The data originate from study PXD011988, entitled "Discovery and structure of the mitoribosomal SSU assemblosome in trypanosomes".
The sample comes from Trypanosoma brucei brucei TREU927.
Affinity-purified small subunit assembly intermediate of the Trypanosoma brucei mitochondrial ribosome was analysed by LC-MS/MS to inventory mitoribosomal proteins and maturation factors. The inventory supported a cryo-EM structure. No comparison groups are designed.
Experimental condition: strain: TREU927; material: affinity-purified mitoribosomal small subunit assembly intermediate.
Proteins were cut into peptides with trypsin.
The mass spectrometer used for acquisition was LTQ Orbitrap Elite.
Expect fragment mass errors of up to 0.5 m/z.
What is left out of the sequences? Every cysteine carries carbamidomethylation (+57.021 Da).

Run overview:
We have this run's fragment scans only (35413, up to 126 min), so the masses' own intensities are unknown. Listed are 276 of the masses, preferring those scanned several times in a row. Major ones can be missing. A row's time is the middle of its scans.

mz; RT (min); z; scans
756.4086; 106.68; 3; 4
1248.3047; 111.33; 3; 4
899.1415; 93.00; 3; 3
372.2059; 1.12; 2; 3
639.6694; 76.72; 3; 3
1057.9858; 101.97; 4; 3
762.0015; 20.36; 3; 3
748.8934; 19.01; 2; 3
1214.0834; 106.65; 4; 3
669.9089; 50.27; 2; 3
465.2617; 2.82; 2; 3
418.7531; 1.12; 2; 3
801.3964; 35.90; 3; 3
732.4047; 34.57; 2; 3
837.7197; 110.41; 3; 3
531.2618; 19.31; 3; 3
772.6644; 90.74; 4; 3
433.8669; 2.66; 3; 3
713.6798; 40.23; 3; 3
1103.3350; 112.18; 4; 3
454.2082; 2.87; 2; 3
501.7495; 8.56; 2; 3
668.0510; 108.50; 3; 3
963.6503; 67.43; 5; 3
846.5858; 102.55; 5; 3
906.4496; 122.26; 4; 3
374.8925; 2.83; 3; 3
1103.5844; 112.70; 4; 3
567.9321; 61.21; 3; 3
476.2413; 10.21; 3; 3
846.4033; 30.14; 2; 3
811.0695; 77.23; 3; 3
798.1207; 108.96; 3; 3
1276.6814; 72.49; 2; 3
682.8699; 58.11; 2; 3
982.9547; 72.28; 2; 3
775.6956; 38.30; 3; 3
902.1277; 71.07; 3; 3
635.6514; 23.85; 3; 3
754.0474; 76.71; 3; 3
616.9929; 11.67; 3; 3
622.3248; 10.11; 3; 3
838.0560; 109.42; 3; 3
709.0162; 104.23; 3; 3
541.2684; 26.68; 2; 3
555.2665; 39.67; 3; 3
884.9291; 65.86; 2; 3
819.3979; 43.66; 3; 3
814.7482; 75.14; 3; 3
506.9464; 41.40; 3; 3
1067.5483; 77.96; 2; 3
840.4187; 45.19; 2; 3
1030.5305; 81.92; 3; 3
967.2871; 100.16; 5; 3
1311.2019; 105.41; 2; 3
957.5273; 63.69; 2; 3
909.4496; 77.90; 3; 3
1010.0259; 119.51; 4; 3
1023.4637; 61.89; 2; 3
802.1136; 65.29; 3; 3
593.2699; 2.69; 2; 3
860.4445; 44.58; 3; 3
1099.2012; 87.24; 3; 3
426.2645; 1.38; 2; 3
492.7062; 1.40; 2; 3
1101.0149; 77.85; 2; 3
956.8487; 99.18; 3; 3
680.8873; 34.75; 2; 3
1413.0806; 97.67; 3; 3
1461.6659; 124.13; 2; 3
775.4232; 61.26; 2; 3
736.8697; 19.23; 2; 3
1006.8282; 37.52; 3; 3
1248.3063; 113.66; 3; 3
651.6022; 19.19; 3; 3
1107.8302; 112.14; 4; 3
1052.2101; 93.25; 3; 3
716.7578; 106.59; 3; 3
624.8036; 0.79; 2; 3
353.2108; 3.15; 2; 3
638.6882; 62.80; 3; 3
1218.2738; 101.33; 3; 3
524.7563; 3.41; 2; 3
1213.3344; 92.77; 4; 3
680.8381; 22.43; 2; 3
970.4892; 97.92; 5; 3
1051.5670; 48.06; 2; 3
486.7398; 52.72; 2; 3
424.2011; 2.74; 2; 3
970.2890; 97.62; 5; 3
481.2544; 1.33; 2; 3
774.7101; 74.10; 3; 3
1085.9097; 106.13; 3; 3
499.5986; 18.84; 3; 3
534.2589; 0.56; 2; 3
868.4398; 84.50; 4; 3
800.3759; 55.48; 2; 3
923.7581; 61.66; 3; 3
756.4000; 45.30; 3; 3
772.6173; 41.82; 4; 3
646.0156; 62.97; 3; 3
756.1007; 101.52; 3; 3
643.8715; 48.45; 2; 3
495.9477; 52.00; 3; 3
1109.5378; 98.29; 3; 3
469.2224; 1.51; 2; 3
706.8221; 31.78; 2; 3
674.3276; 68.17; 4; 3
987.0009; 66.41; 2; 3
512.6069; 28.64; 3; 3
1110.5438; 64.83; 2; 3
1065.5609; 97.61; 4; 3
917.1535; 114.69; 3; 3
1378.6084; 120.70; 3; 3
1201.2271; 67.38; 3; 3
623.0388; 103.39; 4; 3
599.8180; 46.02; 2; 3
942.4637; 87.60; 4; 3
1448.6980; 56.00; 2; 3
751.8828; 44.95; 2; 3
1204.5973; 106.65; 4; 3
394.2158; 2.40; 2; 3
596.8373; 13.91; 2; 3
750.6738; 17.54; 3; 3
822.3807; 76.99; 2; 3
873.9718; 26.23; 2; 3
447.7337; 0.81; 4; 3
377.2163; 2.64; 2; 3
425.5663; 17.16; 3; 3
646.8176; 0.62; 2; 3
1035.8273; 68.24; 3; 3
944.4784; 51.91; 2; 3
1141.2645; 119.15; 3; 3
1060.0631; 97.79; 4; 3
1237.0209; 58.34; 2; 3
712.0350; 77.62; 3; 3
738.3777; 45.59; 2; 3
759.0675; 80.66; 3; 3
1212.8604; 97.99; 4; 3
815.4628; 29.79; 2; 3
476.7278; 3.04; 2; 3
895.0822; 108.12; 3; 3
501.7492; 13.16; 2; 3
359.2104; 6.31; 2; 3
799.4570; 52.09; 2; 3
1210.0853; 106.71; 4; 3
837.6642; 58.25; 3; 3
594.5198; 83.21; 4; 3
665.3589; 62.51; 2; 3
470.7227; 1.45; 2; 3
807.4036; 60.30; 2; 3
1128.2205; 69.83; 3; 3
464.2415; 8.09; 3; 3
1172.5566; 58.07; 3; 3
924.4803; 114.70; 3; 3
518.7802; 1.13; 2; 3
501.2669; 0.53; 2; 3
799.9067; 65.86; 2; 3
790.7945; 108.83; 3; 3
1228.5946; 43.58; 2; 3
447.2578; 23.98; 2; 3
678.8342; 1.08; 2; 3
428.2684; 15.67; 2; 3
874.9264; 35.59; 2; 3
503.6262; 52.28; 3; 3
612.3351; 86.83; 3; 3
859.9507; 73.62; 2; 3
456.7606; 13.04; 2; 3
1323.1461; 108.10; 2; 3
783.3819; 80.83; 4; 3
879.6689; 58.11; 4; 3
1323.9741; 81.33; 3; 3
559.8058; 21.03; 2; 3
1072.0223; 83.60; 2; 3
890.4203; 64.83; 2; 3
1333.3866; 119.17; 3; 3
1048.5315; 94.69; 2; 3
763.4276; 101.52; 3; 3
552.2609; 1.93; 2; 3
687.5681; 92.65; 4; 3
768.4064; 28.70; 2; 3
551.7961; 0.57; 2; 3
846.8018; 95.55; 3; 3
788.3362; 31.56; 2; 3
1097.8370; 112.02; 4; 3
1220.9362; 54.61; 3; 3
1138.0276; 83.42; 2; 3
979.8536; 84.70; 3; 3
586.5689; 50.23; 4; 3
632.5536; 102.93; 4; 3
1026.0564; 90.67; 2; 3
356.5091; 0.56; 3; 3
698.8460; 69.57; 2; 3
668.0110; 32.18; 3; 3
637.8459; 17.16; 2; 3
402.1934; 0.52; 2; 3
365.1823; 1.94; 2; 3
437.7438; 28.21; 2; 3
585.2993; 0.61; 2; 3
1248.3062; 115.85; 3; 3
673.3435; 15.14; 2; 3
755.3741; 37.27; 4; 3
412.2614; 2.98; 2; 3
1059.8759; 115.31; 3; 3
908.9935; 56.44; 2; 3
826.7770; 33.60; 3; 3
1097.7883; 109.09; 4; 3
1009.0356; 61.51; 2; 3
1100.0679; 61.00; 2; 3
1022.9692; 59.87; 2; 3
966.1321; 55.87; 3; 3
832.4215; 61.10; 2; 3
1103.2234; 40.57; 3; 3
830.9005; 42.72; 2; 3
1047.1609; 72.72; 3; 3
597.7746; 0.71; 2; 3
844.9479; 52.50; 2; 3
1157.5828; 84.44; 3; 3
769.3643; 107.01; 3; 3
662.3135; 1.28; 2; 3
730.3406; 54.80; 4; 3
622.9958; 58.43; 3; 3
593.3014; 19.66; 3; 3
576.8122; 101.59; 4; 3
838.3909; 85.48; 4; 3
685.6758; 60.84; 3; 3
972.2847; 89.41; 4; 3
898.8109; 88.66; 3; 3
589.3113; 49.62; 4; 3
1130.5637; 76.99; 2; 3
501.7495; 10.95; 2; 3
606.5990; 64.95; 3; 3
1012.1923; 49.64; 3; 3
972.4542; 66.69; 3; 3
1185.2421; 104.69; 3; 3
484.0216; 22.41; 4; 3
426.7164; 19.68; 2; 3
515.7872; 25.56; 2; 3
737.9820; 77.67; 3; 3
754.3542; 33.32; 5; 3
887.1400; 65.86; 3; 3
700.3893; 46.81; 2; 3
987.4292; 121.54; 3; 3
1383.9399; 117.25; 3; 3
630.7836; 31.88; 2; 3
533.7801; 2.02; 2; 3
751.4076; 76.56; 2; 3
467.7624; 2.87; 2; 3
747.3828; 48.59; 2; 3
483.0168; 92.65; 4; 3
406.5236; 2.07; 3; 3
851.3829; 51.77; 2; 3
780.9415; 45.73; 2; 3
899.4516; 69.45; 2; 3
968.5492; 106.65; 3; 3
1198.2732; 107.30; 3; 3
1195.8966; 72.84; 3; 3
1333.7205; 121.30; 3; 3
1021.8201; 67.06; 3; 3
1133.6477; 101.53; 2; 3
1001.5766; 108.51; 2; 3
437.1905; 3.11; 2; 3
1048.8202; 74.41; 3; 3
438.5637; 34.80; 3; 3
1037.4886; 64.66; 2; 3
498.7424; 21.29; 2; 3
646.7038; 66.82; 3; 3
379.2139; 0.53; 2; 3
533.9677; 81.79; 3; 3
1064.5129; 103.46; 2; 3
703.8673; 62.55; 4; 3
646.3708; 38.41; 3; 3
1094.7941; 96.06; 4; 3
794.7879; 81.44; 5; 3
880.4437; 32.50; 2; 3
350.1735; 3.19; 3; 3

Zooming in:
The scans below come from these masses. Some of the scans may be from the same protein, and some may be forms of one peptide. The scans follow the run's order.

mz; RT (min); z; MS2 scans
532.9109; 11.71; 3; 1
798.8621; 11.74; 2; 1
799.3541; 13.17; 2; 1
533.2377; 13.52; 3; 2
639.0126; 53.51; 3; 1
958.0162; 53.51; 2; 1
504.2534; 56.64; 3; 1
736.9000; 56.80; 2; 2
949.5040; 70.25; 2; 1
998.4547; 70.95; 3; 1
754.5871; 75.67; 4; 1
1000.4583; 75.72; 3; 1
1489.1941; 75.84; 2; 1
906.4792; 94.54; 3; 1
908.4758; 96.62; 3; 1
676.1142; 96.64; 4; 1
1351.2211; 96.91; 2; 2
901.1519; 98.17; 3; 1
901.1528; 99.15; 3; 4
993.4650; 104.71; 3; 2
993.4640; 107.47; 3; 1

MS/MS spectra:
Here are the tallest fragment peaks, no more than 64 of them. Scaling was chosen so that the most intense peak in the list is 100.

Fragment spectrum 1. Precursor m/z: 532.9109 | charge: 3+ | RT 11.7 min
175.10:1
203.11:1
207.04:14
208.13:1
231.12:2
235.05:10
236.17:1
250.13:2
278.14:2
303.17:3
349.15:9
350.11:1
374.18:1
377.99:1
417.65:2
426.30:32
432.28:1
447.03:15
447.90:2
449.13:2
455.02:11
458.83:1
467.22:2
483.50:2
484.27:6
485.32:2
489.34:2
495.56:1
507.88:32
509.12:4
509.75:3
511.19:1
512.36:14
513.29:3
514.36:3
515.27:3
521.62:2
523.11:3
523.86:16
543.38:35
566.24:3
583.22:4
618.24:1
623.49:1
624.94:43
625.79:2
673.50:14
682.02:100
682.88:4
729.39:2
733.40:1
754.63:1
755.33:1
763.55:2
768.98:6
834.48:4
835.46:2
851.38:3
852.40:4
Proposed peptide: AYNYAYPENHAQR, probability 99%
From: Tetratricopeptide repeat (Tb06.4F7.470, Q585Z1)
What each peak is:
a2 207.04
b2 235.05
y2 303.17
b3 349.15
b3 isotope 350.11
y7(2+) 426.30
y11(3+) 455.02
y8(2+) 507.88
b4 512.36
b4 isotope 513.29
y9(2+) 543.38
b5-NH3 566.24
b5 583.22
y10(2+) 624.94
y11-NH3(2+) 673.50
y11(2+) 682.02
y12(2+) 763.55
y7 851.38

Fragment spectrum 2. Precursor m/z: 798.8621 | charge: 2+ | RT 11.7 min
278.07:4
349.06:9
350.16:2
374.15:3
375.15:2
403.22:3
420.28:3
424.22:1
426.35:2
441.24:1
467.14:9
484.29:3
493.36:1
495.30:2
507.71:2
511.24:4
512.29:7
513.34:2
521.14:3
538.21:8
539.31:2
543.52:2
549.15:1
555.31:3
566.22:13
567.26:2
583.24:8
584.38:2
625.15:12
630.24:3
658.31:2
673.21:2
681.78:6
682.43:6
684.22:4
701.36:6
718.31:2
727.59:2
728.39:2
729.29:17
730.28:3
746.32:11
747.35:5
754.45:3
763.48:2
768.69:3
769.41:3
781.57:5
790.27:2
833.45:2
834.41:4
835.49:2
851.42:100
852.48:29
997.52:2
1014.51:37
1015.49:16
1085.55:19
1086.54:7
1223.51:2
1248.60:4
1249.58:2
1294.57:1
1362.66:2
Same neutral mass as scan 1, at another charge and at about the same time. Recurring here: scan 1's b3, b4, b5, y7, y7(2+), y8(2+), y11(2+) and y12(2+).
Proposed peptide: AYNYAYPENHAQR, probability 99%
From: Tetratricopeptide repeat (Tb06.4F7.470, Q585Z1)
What each peak is:
b3 349.06
b3 isotope 350.16
y3 374.15
y7(2+) 426.35
a4 484.29
b4-NH3 495.30
y8(2+) 507.71
y4 511.24
b4 512.29
b4 isotope 513.34
a5 555.31
b5-NH3 566.22
b5-NH3 isotope 567.26
b5 583.24
b5 isotope 584.38
y5 or y10(2+) 625.15
y11(2+) 681.78
a6 718.31
b6-H2O 728.39
b6-NH3 729.29
b6-NH3 isotope 730.28
b6 746.32
b6 isotope 747.35
y12(2+) 763.48
y7-H2O 833.45
y7-NH3 834.41
y7-NH3 isotope 835.49
y7 851.42
y7 isotope 852.48
y8-NH3 997.52
y8 1014.51
y8 isotope 1015.49
y9 1085.55
b10 1223.51
y10 1248.60
y10 isotope 1249.58
b11 1294.57

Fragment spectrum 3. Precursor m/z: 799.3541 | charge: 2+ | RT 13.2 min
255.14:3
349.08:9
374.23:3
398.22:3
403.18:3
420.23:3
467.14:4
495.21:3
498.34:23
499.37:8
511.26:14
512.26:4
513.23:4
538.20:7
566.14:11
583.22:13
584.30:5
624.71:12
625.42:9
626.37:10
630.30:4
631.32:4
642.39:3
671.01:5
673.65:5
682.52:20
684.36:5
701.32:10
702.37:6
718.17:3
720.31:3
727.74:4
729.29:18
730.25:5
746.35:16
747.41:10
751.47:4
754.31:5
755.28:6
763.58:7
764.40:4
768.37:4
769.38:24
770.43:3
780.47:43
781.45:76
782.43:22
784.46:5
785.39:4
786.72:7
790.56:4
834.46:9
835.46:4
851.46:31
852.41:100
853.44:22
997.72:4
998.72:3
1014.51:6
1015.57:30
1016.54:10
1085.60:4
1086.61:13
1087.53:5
Compared with scan 1, this peptide measures about 0.98 Da heavier. Shared peaks include scan 1's b3, b5 and y10(2+).
Proposed peptide: AYNYAYPEN(+0.98)HAQR, probability 98%
From: Tetratricopeptide repeat (Tb06.4F7.470, Q585Z1)
What each peak is:
b3 349.08
y3 374.23
b4-NH3 495.21
y4 511.26
b5-NH3 566.14
b5 583.22
b5 isotope 584.30
y10(2+) 625.42
y5 626.37
y11(2+) 682.52
b6-NH3 729.29
b6-NH3 isotope 730.25
b6 746.35
b6 isotope 747.41
y6 755.28
y7-H2O 834.46
y7 852.41
y7 isotope 853.44
y8 1015.57
y8 isotope 1016.54
y9 1086.61

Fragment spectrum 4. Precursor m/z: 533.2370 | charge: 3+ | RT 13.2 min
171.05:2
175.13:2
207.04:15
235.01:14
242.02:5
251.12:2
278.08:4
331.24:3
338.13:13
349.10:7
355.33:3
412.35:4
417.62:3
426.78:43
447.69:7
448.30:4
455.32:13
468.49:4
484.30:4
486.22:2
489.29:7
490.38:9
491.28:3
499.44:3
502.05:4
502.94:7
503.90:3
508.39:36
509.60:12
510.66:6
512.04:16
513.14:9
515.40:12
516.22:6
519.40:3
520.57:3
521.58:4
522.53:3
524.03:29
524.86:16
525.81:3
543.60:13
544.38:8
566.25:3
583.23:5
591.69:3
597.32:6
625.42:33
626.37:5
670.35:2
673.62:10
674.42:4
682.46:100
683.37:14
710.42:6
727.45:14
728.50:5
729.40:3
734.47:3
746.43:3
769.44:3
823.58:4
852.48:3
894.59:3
Same neutral mass as scan 3, at another charge and at about the same time. The peaks in common include scan 3's b3, b5, y10(2+) and y11(2+).
Proposed peptide: AYNYAYPEN(+0.98)HAQR, probability 65%; alternatively AYNYAYPENHAQ(+0.98)R, probability 30%
From: Tetratricopeptide repeat (Tb06.4F7.470, Q585Z1)
What each peak is (top candidate):
y1 175.13
a2 207.04
b2 235.01
b3 349.10
y7(2+) 426.78
y11(3+) 455.32
y8(2+) 508.39
b4 512.04
y9(2+) 543.60
b5 583.23
y10(2+) 625.42
y11-H2O(2+) or y11-NH3(2+) 673.62
y11(2+) 682.46

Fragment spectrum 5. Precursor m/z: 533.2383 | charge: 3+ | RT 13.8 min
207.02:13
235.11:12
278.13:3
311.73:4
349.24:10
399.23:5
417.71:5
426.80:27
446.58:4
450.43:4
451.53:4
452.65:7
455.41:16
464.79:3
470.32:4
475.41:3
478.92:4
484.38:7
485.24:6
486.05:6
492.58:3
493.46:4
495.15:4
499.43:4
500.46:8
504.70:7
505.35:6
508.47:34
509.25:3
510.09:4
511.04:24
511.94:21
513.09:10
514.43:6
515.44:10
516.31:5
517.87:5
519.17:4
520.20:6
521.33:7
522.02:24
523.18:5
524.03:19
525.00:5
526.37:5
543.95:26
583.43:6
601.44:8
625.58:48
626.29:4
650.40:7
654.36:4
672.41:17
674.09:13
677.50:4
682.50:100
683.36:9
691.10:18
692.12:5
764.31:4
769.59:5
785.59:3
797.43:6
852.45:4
Same neutral mass as scan 3, in a different charge state. The peaks in common include scan 3's b3, y4, y5, y7, y10(2+) and y11(2+).
Proposed peptide: AYNYAYPEN(+0.98)HAQR, probability 95%
From: Tetratricopeptide repeat (Tb06.4F7.470, Q585Z1)
What each peak is:
a2 207.02
b2 235.11
b3 349.24
y7(2+) 426.80
y11(3+) 455.41
y8(2+) 508.47
y4 511.04
y9(2+) or b9(2+) 543.95
y10(2+) 625.58
y5 626.29
y11(2+) 682.50
y7 852.45

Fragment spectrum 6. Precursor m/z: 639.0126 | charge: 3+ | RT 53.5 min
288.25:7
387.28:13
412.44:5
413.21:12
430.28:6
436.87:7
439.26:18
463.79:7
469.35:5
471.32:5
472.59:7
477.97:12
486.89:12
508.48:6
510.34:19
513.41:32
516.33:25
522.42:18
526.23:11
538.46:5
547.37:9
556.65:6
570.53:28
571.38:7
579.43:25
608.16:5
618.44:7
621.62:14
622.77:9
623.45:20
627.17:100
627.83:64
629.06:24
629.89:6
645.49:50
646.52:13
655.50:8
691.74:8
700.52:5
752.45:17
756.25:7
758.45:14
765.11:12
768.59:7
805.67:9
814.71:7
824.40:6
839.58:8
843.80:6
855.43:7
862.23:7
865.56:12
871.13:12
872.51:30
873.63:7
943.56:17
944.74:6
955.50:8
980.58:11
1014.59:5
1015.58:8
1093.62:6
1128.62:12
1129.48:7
Proposed peptide: QTGRLESSLANIEEVLR, probability 99%
From: Tetratricopeptide repeat (Tb06.4F7.470, Q585Z1)
What each peak is:
y2 288.25
y3 387.28
b8(2+) 430.28
y7(2+) 436.87
b9-H2O(2+) 477.97
b9(2+) 486.89
b10-H2O(2+) 513.41
y4 516.33
b10(2+) 522.42
b11-H2O(2+) 570.53
b11(2+) 579.43
y5 645.49
y5 isotope 646.52
b13(2+) 700.52
y6 758.45
b14(2+) 765.11
b15-H2O(2+) 805.67
y7-NH3 855.43
b16(2+) 871.13
y7 872.51
y7 isotope 873.63
y8 943.56
y8 isotope 944.74
b9-NH3 955.50

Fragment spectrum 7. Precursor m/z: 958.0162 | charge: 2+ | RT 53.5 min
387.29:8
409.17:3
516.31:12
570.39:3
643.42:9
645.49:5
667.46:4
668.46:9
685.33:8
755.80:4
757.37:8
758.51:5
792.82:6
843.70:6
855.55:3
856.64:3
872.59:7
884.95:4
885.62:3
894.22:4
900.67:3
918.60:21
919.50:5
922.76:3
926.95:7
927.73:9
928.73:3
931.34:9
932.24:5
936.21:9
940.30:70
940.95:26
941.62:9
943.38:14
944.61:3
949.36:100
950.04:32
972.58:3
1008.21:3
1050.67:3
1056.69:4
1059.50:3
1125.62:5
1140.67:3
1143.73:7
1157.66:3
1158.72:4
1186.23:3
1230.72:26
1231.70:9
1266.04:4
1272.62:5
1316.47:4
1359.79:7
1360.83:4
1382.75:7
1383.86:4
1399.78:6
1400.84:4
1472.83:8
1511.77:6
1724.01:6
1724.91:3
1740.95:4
Same neutral mass as scan 6, in a different charge state and at about the same time. Recurring here: that scan's y3, y4, y5, y6, y7 and y8.
Proposed peptide: QTGRLESSLANIEEVLR, probability 99%
From: Tetratricopeptide repeat (Tb06.4F7.470, Q585Z1)
What each peak is:
y3 387.29
y4 516.31
y5 645.49
b6-H2O 667.46
b6-NH3 668.46
b6 685.33
y6 758.51
y15(2+) 843.70
y7-NH3 855.55
y7 872.59
y16(2+) 894.22
y8 943.38
parent-H2O(2+) 949.36
b9 972.58
y9 1056.69
y10-H2O 1125.62
b11-NH3 1140.67
y10 1143.73
b11 1157.66
y11 1230.72
y11 isotope 1231.70
y12 1359.79
y12 isotope 1360.83
b13-NH3 1382.75
b13-NH3 isotope 1383.86
b13 1399.78
b13 isotope 1400.84
y13 1472.83
b14-NH3 1511.77
b16-NH3 1724.01
b16-NH3 isotope 1724.91
b16 1740.95

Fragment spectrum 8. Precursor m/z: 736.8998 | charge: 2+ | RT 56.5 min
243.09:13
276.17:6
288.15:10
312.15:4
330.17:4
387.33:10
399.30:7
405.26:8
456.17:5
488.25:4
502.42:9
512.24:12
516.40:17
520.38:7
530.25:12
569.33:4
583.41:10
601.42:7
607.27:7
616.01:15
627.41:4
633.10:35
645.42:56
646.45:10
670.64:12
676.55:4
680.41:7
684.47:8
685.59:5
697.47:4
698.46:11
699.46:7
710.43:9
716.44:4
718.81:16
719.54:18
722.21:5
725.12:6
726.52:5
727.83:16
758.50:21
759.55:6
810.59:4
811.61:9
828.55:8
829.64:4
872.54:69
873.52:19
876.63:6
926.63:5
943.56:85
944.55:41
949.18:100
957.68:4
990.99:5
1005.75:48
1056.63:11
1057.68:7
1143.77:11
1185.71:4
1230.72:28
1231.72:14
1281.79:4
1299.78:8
Relative to scan 6, the neutral mass is about 442.23 Da lighter. Recurring here: that scan's y2, y3, y4, y5, y6, y7 and y8.
Proposed peptide: LESSLANIEEVLR, probability 99%
From: Tetratricopeptide repeat (Tb06.4F7.470, Q585Z1)
What each peak is:
b2 243.09
y2 288.15
b3-H2O 312.15
b3 330.17
y3 387.33
b4-H2O 399.30
a5 502.42
b5-H2O 512.24
y4 516.40
b5 530.25
b6-H2O 583.41
b6 601.42
y11(2+) 616.01
y5-H2O 627.41
y5 645.42
y5 isotope 646.45
y12(2+) 680.41
b7-H2O 697.47
b7-NH3 698.46
parent-H2O(2+) 727.83
y6 758.50
y6 isotope 759.55
b8-H2O 810.59
b8 828.55
b8 isotope 829.64
y7 872.54
y7 isotope 873.52
y8-NH3 926.63
y8 943.56
y8 isotope 944.55
b9 957.68
y9 1056.63
y9 isotope 1057.68
y10 1143.77
b11 1185.71
y11 1230.72
y11 isotope 1231.72
b12-NH3 1281.79

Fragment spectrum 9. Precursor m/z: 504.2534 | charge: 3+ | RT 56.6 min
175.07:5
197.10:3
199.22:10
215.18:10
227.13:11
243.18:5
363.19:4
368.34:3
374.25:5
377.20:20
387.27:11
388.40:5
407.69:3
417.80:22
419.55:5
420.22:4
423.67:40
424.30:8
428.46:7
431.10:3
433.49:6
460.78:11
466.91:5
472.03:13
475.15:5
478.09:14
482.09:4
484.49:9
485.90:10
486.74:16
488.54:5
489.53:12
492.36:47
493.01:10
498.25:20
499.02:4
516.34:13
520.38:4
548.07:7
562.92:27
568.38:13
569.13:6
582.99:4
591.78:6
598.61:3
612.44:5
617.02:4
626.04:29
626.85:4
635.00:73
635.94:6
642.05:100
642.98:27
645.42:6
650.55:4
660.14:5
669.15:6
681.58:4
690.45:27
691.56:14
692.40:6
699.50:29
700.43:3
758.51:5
Proposed peptide: unknown

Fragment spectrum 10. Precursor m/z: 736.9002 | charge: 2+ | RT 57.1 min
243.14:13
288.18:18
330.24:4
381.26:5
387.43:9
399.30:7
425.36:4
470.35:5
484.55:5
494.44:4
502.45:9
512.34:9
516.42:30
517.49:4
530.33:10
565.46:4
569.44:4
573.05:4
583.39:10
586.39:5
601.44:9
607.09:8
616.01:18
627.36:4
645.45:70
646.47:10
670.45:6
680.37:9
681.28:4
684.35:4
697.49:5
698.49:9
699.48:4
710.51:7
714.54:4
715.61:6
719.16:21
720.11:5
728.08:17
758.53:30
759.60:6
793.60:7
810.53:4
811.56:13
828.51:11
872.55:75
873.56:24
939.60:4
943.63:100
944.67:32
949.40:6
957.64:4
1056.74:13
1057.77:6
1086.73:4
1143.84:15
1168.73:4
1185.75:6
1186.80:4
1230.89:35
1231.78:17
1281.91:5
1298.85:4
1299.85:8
Same precursor as scan 8. The peaks in common include that scan's y6, y7, y8, y9, y10, y11, y11(2+) and y12(2+).
Proposed peptide: LESSLANIEEVLR, probability 99%
From: Tetratricopeptide repeat (Tb06.4F7.470, Q585Z1)
What each peak is:
b2 243.14
y2 288.18
b3 330.24
y3 387.43
b4-H2O 399.30
a5 502.45
b5-H2O 512.34
y4 516.42
y4 isotope 517.49
b5 530.33
b6-H2O 583.39
b6 601.44
y11-H2O(2+) 607.09
y11(2+) 616.01
y5-H2O 627.36
y5 645.45
y5 isotope 646.47
y12(2+) 680.37
b7-H2O 697.49
b7-NH3 698.49
b7-NH3 isotope 699.48
parent-H2O(2+) 728.08
y6 758.53
y6 isotope 759.60
b8-H2O 810.53
b8-NH3 811.56
b8 828.51
y7 872.55
y7 isotope 873.56
b9-H2O 939.60
y8 943.63
y8 isotope 944.67
b9 957.64
y9 1056.74
y9 isotope 1057.77
b10 1086.73
y10 1143.84
b11-NH3 1168.73
b11 1185.75
b11 isotope 1186.80
y11 1230.89
y11 isotope 1231.78
b12 1298.85

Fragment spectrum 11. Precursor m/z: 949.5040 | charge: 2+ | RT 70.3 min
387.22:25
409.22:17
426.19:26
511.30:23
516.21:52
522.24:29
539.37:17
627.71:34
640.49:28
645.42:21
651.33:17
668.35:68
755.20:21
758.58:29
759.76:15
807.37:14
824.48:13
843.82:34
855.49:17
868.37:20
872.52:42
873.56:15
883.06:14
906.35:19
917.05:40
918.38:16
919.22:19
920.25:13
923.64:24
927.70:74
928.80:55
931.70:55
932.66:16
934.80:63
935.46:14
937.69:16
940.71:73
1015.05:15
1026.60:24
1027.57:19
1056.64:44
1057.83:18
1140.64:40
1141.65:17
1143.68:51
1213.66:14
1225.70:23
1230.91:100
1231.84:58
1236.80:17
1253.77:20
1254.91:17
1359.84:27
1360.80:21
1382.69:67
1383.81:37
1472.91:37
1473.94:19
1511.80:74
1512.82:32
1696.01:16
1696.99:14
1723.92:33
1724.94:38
Relative to scan 6, the neutral mass is about 17.02 Da lighter. Recurring here: scan 6's y3, y4, y5, y6 and y7.
Proposed peptide: (-17.03)-QTGRLESSLANIEEVLR, probability 99%
From: Tetratricopeptide repeat (Tb06.4F7.470, Q585Z1)
What each peak is:
y3 387.22
b4-NH3 409.22
b4 426.19
a5 511.30
y4 516.21
b5-NH3 522.24
b5 539.37
y5 645.42
b6-NH3 651.33
b6 668.35
y6 758.58
y6 isotope 759.76
b8-H2O 824.48
y15(2+) 843.82
y7-NH3 855.49
y7 872.52
y7 isotope 873.56
parent-H2O(2+) 940.71
b10 1026.60
b10 isotope 1027.57
y9 1056.64
y9 isotope 1057.83
b11 1140.64
b11 isotope 1141.65
y10 1143.68
y11-NH3 1213.66
a12 1225.70
b12 1253.77
b12 isotope 1254.91
y12 1359.84
y12 isotope 1360.80
b13 1382.69
b13 isotope 1383.81
y13 1472.91
y13 isotope 1473.94
b14 1511.80
b14 isotope 1512.82
b16 1723.92
b16 isotope 1724.94

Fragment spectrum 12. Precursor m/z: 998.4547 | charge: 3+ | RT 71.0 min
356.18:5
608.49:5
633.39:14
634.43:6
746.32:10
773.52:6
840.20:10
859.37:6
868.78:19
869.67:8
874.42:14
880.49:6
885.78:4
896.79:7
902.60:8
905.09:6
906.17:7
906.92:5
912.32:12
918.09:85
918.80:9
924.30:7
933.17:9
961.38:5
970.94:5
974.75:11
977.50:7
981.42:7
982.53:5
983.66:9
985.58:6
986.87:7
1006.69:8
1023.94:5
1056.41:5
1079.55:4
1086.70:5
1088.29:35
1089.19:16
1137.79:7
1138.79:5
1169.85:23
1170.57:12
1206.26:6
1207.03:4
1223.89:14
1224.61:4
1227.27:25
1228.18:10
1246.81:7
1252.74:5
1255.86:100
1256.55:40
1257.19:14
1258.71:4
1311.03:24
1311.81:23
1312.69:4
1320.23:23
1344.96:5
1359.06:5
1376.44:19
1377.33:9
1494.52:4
Proposed peptide: LELQGDYYM(+15.99)EGGMFQEALEHYGVVAK, probability 85%; alternatively LELQGDYYMEGGM(+15.99)FQEALEHYGVVAK, probability 5%
From: Tetratricopeptide repeat (Tb06.4F7.470, Q585Z1)
What each peak is (top candidate):
b3 356.18
y11(2+) 608.49
y13(2+) 746.32
y7 773.52
y15(2+) 840.20
y16(2+) 868.78
y8 902.60
y24(3+) 918.09
y17(2+) 933.17
y18(2+) 1006.69
y10 1086.70
y19(2+) 1088.29
y20(2+) 1169.85
b20-H2O(2+) 1170.57
y21(2+) 1227.27
y22(2+) 1255.86
b10 1258.71
y23-NH3(2+) or y23-H2O(2+) 1311.03
y24(2+) 1376.44

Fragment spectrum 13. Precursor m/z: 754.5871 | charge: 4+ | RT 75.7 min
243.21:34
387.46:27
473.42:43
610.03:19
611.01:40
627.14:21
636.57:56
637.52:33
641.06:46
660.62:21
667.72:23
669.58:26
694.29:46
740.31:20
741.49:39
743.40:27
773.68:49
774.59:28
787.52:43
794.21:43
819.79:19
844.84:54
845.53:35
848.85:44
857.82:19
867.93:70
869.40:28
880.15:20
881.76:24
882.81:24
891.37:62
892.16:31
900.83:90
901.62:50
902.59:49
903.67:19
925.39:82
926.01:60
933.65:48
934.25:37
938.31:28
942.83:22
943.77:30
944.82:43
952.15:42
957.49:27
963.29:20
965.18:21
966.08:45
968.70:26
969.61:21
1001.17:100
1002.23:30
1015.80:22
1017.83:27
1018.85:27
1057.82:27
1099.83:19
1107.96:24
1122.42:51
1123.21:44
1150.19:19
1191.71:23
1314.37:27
Proposed peptide: LELQGDYYMEGGMFQEALEHYGVVAK, carrying a potassium ion in place of a proton (+37.956 Da) at an undetermined site, probability 40%
From: Tetratricopeptide repeat (Tb06.4F7.470, Q585Z1), if the peptide is right
What each peak is:
b2 243.21
y7(2+) 387.46
y5 473.42
y6 636.57
b11(2+) 669.58
y7 773.68
y7 isotope 774.59
y20(3+) 787.52
y22(3+) 844.84
b15(2+) 900.83
y24(3+) 925.39
y17(2+) 952.15
b17(2+) 1001.17
y9 1015.80
y18(2+) 1017.83
b18(2+) 1057.82
b19(2+) 1122.42

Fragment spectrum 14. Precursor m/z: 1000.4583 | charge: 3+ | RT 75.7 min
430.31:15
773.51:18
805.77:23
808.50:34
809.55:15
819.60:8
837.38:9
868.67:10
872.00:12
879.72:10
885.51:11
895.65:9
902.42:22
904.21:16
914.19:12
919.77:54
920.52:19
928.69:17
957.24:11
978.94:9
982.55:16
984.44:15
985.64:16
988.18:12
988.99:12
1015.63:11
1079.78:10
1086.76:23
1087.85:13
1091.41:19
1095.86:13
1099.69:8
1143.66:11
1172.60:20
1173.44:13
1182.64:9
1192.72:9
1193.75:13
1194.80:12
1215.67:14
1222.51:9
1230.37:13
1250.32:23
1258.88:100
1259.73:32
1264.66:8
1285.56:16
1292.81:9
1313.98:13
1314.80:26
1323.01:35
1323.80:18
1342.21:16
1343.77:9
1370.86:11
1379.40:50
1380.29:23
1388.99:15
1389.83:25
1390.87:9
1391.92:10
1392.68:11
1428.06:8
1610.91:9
Compared with scan 12, this peptide measures about 6.01 Da heavier. Shared peaks include scan 12's y7, y8, y10 and y16(2+). Shifted by that mass, divided by the ion's charge: that scan's b10 to 1264.66, y19(2+) to 1091.41, y20(2+) to 1172.60, y21(2+) to 1230.37, y22(2+) to 1258.88.
Proposed peptide: LELQGDYYMEGGMFQEALEHYGVVAK and a sodium ion in place of a proton (+21.982 Da), position not fixed by the fragments, probability 90%
From: Tetratricopeptide repeat (Tb06.4F7.470, Q585Z1)
What each peak is:
y7 773.51
b7 819.60
y16(2+) 868.67
y8-NH3 885.51
y8 902.42
y24(3+) 919.77
b8 982.55
y9 1015.63
y10 1086.76
y10 isotope 1087.85
y19(2+) 1091.41
y20(2+) 1172.60
b20(2+) 1182.64
y11 1215.67
y21(2+) 1230.37
y22(2+) 1258.88
b10 1264.66
b22(2+) 1292.81
y23(2+) 1323.01
b23(2+) 1342.21
y12 1343.77
y24(2+) 1379.40
b24(2+) 1391.92

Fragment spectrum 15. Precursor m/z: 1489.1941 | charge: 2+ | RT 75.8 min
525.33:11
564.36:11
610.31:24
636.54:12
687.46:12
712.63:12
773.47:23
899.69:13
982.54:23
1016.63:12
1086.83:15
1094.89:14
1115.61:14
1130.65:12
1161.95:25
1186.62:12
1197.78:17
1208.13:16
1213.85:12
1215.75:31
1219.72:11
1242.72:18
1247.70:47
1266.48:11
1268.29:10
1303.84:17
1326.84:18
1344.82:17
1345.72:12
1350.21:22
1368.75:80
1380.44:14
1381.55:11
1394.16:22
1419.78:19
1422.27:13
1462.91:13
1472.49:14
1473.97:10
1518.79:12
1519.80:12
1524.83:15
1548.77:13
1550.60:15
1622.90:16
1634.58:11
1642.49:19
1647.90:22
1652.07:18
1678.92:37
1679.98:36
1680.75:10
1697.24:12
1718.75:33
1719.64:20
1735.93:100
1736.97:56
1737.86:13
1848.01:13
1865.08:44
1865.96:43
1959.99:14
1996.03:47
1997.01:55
Compared with scan 12, this peptide measures about 15.97 Da lighter. The peaks in common include scan 12's y7 and y10. Shifted by that mass, divided by the ion's charge: that scan's b10 to 1242.72, y22(2+) to 1247.70.
Proposed peptide: LELQGDYYMEGGMFQEALEHYGVVAK, probability 90%
From: Tetratricopeptide repeat (Tb06.4F7.470, Q585Z1)
What each peak is:
y6 636.54
y7 773.47
b8 982.54
y10 1086.83
y11-H2O 1197.78
y11 1215.75
b10 1242.72
y22(2+) 1247.70
y12-NH3 1326.84
y15 1678.92
y15 isotope 1679.98
y16 1735.93
y16 isotope 1736.97
y17 1865.08
y17 isotope 1865.96
y18 1996.03
y18 isotope 1997.01

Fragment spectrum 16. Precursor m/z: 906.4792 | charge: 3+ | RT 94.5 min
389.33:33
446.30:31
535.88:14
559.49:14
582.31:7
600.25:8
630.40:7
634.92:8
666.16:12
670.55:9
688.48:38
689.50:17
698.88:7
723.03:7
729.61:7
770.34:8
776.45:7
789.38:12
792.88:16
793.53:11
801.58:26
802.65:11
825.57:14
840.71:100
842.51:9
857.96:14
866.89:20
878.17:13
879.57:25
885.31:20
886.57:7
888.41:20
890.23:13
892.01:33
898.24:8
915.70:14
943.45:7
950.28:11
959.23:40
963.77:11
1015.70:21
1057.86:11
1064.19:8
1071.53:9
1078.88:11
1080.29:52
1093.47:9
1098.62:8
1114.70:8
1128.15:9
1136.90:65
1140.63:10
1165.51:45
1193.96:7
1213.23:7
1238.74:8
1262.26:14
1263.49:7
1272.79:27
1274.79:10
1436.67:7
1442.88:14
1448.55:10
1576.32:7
Proposed peptide: M(+15.99)LDASTRPSLELICEALLELGITR, probability 98%
From: Tetratricopeptide repeat (Tb06.4F7.470, Q585Z1)
What each peak is:
y3 389.33
y4 446.30
y5 559.49
b12(2+) 666.16
y6-H2O 670.55
y6 688.48
y6 isotope 689.50
b14-H2O(2+) 793.53
y7 801.58
b15-H2O(2+) or y23(3+) 857.96
b15(2+) 866.89
b8 888.41
y16(2+) 915.70
b17-H2O(2+) 950.28
b17(2+) 959.23
b18(2+) 1015.70
b19(2+) 1080.29
y10 1114.70
b20(2+) 1136.90
b21(2+) 1165.51
y11 1274.79

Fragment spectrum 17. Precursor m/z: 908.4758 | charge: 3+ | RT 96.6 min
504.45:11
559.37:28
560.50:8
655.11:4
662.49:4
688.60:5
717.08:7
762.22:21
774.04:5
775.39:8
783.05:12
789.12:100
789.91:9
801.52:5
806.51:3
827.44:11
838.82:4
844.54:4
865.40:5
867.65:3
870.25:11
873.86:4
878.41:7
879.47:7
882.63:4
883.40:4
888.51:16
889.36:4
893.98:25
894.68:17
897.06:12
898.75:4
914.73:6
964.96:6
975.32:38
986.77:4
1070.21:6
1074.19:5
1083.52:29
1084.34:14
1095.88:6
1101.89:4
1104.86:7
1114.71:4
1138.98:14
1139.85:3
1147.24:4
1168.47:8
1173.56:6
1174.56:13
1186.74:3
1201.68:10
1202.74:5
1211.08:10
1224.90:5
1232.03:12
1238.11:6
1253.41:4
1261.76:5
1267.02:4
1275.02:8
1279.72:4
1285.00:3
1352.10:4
Proposed peptide: unknown

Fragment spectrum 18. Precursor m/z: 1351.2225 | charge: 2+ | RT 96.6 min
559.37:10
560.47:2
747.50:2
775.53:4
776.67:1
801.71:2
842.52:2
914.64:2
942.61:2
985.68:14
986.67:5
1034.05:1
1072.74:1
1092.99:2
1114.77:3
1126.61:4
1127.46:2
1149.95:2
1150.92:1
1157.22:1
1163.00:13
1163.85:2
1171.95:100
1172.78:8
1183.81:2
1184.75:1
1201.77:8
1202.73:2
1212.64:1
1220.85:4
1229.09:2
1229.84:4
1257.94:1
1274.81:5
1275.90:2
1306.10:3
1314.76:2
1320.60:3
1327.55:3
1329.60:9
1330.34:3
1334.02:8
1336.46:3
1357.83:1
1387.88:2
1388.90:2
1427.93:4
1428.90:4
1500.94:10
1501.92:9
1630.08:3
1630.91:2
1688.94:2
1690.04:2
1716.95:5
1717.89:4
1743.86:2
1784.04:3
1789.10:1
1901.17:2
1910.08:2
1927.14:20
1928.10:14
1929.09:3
Against scan 16, this peptide measures about 15.99 Da lighter. Recurring here: that scan's y5, y10 and y11.
Proposed peptide: MLDASTRPSLELICEALLELGITR, probability 99%
From: Tetratricopeptide repeat (Tb06.4F7.470, Q585Z1)
What each peak is:
y5 559.37
y5 isotope 560.47
b7 775.53
b7 isotope 776.67
y8 914.64
y9 985.68
y9 isotope 986.67
y19(2+) 1092.99
y10 1114.77
y21-H2O(2+) 1163.00
y21(2+) 1171.95
b11 1201.77
b11 isotope 1202.73
y11 1274.81
y11 isotope 1275.90
b12 1314.76
b13 1427.93
b13 isotope 1428.90
y13 1500.94
y13 isotope 1501.92
y14 1630.08
y14 isotope 1630.91
a15 1688.94
b15 1716.95
b15 isotope 1717.89
y17 1927.14
y17 isotope 1928.10

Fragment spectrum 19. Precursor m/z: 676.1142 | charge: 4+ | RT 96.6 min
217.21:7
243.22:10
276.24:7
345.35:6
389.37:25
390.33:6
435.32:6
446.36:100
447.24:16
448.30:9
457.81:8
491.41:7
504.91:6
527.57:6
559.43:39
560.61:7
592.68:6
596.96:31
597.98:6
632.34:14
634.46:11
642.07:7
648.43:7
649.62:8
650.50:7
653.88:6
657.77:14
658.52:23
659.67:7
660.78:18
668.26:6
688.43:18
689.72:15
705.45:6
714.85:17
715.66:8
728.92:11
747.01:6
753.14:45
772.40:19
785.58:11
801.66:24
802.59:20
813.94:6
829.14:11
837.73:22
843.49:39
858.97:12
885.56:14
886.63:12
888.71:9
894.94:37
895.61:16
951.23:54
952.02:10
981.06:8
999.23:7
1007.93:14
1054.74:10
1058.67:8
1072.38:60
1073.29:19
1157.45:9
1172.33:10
Relative to scan 16, this peptide measures about 15.99 Da lighter. Shared peaks include that scan's y3, y4, y5, y6 and y7. Shifted by that mass, divided by the ion's charge: scan 16's b12(2+) to 657.77, b15(2+) to 858.97, b17(2+) to 951.23, b18(2+) to 1007.93, b19(2+) to 1072.38.
Proposed peptide: MLDASTRPSLELICEALLELGITR, probability 99%
From: Tetratricopeptide repeat (Tb06.4F7.470, Q585Z1)
What each peak is:
a2 217.21
y2 276.24
y3 389.37
y3 isotope 390.33
y4 446.36
y4 isotope 447.24
y8(2+) 457.81
y5 559.43
y5 isotope 560.61
b12(2+) 657.77
y6 688.43
b13-H2O(2+) 705.45
b13(2+) 714.85
y19(3+) 728.92
b14-H2O(2+) 785.58
y7 801.66
b15(2+) 858.97
b16-H2O(2+) 885.56
b16(2+) 894.94
b17(2+) 951.23
b18(2+) 1007.93
b19(2+) 1072.38
b21(2+) 1157.45

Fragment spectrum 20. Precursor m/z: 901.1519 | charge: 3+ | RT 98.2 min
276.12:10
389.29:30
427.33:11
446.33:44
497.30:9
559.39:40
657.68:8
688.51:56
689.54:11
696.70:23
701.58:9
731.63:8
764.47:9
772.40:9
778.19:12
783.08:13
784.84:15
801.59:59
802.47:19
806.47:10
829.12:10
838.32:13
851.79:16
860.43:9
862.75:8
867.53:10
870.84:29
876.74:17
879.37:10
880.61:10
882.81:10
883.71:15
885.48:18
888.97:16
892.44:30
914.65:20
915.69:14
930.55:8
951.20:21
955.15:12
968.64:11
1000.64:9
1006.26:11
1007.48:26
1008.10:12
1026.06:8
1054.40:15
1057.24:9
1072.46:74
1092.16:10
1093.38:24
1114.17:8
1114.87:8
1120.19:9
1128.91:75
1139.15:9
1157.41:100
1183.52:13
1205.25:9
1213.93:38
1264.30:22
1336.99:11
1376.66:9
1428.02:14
The same neutral mass as scan 19, at another charge, but 2 min later. Recurring here: that scan's b18(2+), b21(2+), y2, y3, y4, y5, y6 and y7.
Proposed peptide: MLDASTRPSLELICEALLELGITR, probability 90%
From: Tetratricopeptide repeat (Tb06.4F7.470, Q585Z1)
What each peak is:
y2 276.12
y3 389.29
y4 446.33
y5 559.39
y6 688.51
y6 isotope 689.54
y7 801.59
y7 isotope 802.47
b16-H2O(2+) 885.48
y8 914.65
b17(2+) 951.20
y9-NH3 968.64
b18(2+) 1007.48
b19(2+) or b10 1072.46
b20(2+) 1128.91
b21(2+) 1157.41
b22(2+) 1213.93
b23(2+) 1264.30

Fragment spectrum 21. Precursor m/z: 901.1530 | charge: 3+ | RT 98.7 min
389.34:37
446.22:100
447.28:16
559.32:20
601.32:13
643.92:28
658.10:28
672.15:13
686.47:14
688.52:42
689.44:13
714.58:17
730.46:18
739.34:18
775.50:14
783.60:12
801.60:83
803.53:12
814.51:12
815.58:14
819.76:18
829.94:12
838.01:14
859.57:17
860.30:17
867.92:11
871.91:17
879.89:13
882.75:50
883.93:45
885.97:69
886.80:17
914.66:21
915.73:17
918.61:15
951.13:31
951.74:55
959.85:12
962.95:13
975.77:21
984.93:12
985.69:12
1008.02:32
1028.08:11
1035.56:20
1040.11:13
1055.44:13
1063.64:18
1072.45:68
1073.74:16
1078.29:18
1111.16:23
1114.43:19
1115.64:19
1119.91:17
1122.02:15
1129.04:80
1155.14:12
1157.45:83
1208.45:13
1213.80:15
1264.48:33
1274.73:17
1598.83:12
The same precursor as scan 20. The peaks in common include scan 20's b22(2+), b23(2+), y3, y4, y5, y6, y7 and y8.
Proposed peptide: MLDASTRPSLELICEALLELGITR, probability 90%
From: Tetratricopeptide repeat (Tb06.4F7.470, Q585Z1)
What each peak is:
y3 389.34
y4 446.22
y4 isotope 447.28
y5 559.32
b6-H2O or b11(2+) 601.32
b12(2+) 658.10
y6 688.52
y6 isotope 689.44
b13(2+) 714.58
b7 775.50
y7 801.60
y14(2+) 815.58
y15(2+) 871.91
y8 914.66
b17(2+) 951.13
y9 985.69
b10 or b19(2+) 1072.45
y10 1114.43
b20(2+) 1129.04
b21(2+) 1157.45
b22(2+) 1213.80
b23(2+) 1264.48
y11 1274.73

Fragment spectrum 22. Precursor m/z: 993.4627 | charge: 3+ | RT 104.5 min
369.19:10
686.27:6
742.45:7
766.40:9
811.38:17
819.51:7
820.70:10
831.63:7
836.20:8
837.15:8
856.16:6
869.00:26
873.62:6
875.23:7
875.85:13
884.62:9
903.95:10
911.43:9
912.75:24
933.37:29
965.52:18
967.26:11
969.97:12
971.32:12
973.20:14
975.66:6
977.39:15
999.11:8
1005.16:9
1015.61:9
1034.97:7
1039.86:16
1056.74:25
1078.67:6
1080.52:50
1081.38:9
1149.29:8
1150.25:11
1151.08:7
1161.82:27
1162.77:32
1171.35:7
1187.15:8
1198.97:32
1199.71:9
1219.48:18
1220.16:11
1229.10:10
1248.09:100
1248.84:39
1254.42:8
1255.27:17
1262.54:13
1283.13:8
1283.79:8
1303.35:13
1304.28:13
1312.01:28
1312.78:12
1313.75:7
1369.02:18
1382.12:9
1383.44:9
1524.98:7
Relative to scan 12, this peptide measures about 14.98 Da lighter. The peaks in common include that scan's y16(2+) and y17(2+). Moved by the same mass, divided by the ion's charge: that scan's y18(2+) to 999.11, y19(2+) to 1080.52, y21(2+) to 1219.48, y22(2+) to 1248.09, y24(2+) to 1369.02.
Proposed peptide: LELQGDYYMEGGMFQ(+0.98)EALEHYGVVAK, probability 70%
From: Tetratricopeptide repeat (Tb06.4F7.470, Q585Z1), if the peptide is right
What each peak is:
b7 819.51
y15-H2O(2+) 831.63
y16(2+) 869.00
b15-H2O(2+) 873.62
y23(3+) 875.23
y17(2+) 933.37
b8-NH3 965.52
y18(2+) 999.11
y9 1015.61
y19(2+) 1080.52
y21(2+) 1219.48
y22(2+) 1248.09
y23(2+) 1312.01
y24(2+) 1369.02

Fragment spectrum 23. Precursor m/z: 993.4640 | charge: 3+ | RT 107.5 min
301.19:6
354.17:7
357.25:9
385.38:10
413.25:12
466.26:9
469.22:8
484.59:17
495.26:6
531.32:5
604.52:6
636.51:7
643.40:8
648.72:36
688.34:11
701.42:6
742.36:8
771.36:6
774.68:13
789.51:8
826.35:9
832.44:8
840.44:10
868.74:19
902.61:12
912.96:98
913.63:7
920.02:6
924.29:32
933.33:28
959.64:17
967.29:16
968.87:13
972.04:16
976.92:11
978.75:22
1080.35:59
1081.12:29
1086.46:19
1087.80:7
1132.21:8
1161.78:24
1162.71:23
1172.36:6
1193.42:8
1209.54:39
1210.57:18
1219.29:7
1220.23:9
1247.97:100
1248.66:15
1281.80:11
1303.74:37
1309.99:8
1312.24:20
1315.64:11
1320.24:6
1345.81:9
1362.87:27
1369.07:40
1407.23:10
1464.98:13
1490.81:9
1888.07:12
Relative to scan 15, the neutral mass is about 1.00 Da heavier. Shared peaks include scan 15's y6, y10 and y22(2+).
Proposed peptide: LELQGDYYMEGGMFQ(+0.98)EALEHYGVVAK, probability 60%; alternatively LELQGDYYMEGGMFQEALEHYGVVAK at M+1, probability 15%
From: Tetratricopeptide repeat (Tb06.4F7.470, Q585Z1), if the peptide is right
What each peak is (top candidate):
b4-H2O 466.26
y6 636.51
y15(2+) 840.44
y16(2+) 868.74
y8 902.61
y24(3+) 912.96
y17(2+) 933.33
y19(2+) 1080.35
y10 1086.46
y20(2+) 1161.78
b20(2+) 1172.36
y22(2+) 1247.97
y23(2+) 1312.24
y24(2+) 1369.07

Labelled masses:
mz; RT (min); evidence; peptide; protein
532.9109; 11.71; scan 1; AYNYAYPENHAQR; Tb06.4F7.470
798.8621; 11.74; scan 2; AYNYAYPENHAQR; Tb06.4F7.470
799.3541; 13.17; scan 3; AYNYAYPEN(+0.98)HAQR; Tb06.4F7.470
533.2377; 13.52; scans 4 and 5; AYNYAYPEN(+0.98)HAQR; Tb06.4F7.470
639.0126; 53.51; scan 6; QTGRLESSLANIEEVLR; Tb06.4F7.470
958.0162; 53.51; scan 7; QTGRLESSLANIEEVLR; Tb06.4F7.470
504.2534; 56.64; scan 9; unassigned; -
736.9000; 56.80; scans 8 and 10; LESSLANIEEVLR; Tb06.4F7.470
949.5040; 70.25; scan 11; (-17.03)-QTGRLESSLANIEEVLR; Tb06.4F7.470
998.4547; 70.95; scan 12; LELQGDYYM(+15.99)EGGMFQEALEHYGVVAK (site uncertain); Tb06.4F7.470
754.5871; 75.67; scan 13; LELQGDYYMEGGMFQEALEHYGVVAK, carrying a potassium ion in place of a proton (+37.956 Da) at an undetermined site (only a guess); Tb06.4F7.470, if the peptide is right
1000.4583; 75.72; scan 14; LELQGDYYMEGGMFQEALEHYGVVAK with a sodium ion in place of a proton (+21.982 Da) (unlocalised); Tb06.4F7.470
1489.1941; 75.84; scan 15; LELQGDYYMEGGMFQEALEHYGVVAK; Tb06.4F7.470
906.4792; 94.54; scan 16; M(+15.99)LDASTRPSLELICEALLELGITR; Tb06.4F7.470
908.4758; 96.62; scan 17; unassigned; -
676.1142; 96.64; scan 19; MLDASTRPSLELICEALLELGITR; Tb06.4F7.470
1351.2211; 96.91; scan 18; MLDASTRPSLELICEALLELGITR; Tb06.4F7.470
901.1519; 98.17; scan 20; MLDASTRPSLELICEALLELGITR; Tb06.4F7.470
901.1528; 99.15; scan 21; MLDASTRPSLELICEALLELGITR; Tb06.4F7.470
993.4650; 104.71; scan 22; LELQGDYYMEGGMFQ(+0.98)EALEHYGVVAK (uncertain); Tb06.4F7.470, if the peptide is right
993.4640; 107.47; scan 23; LELQGDYYMEGGMFQ(+0.98)EALEHYGVVAK (uncertain); Tb06.4F7.470, if the peptide is right

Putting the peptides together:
- Scans 1, 2, 3, 4, 5, 6, 7, 8, 10, 11, 12, 14, 15, 16, 18, 19, 20 and 21: 5 peptides of Tetratricopeptide repeat (Tb06.4F7.470, Q585Z1). These scans cover residues 129-167 and 180-220 of its 426 residues. Scans 13, 22 and 23 may belong here too.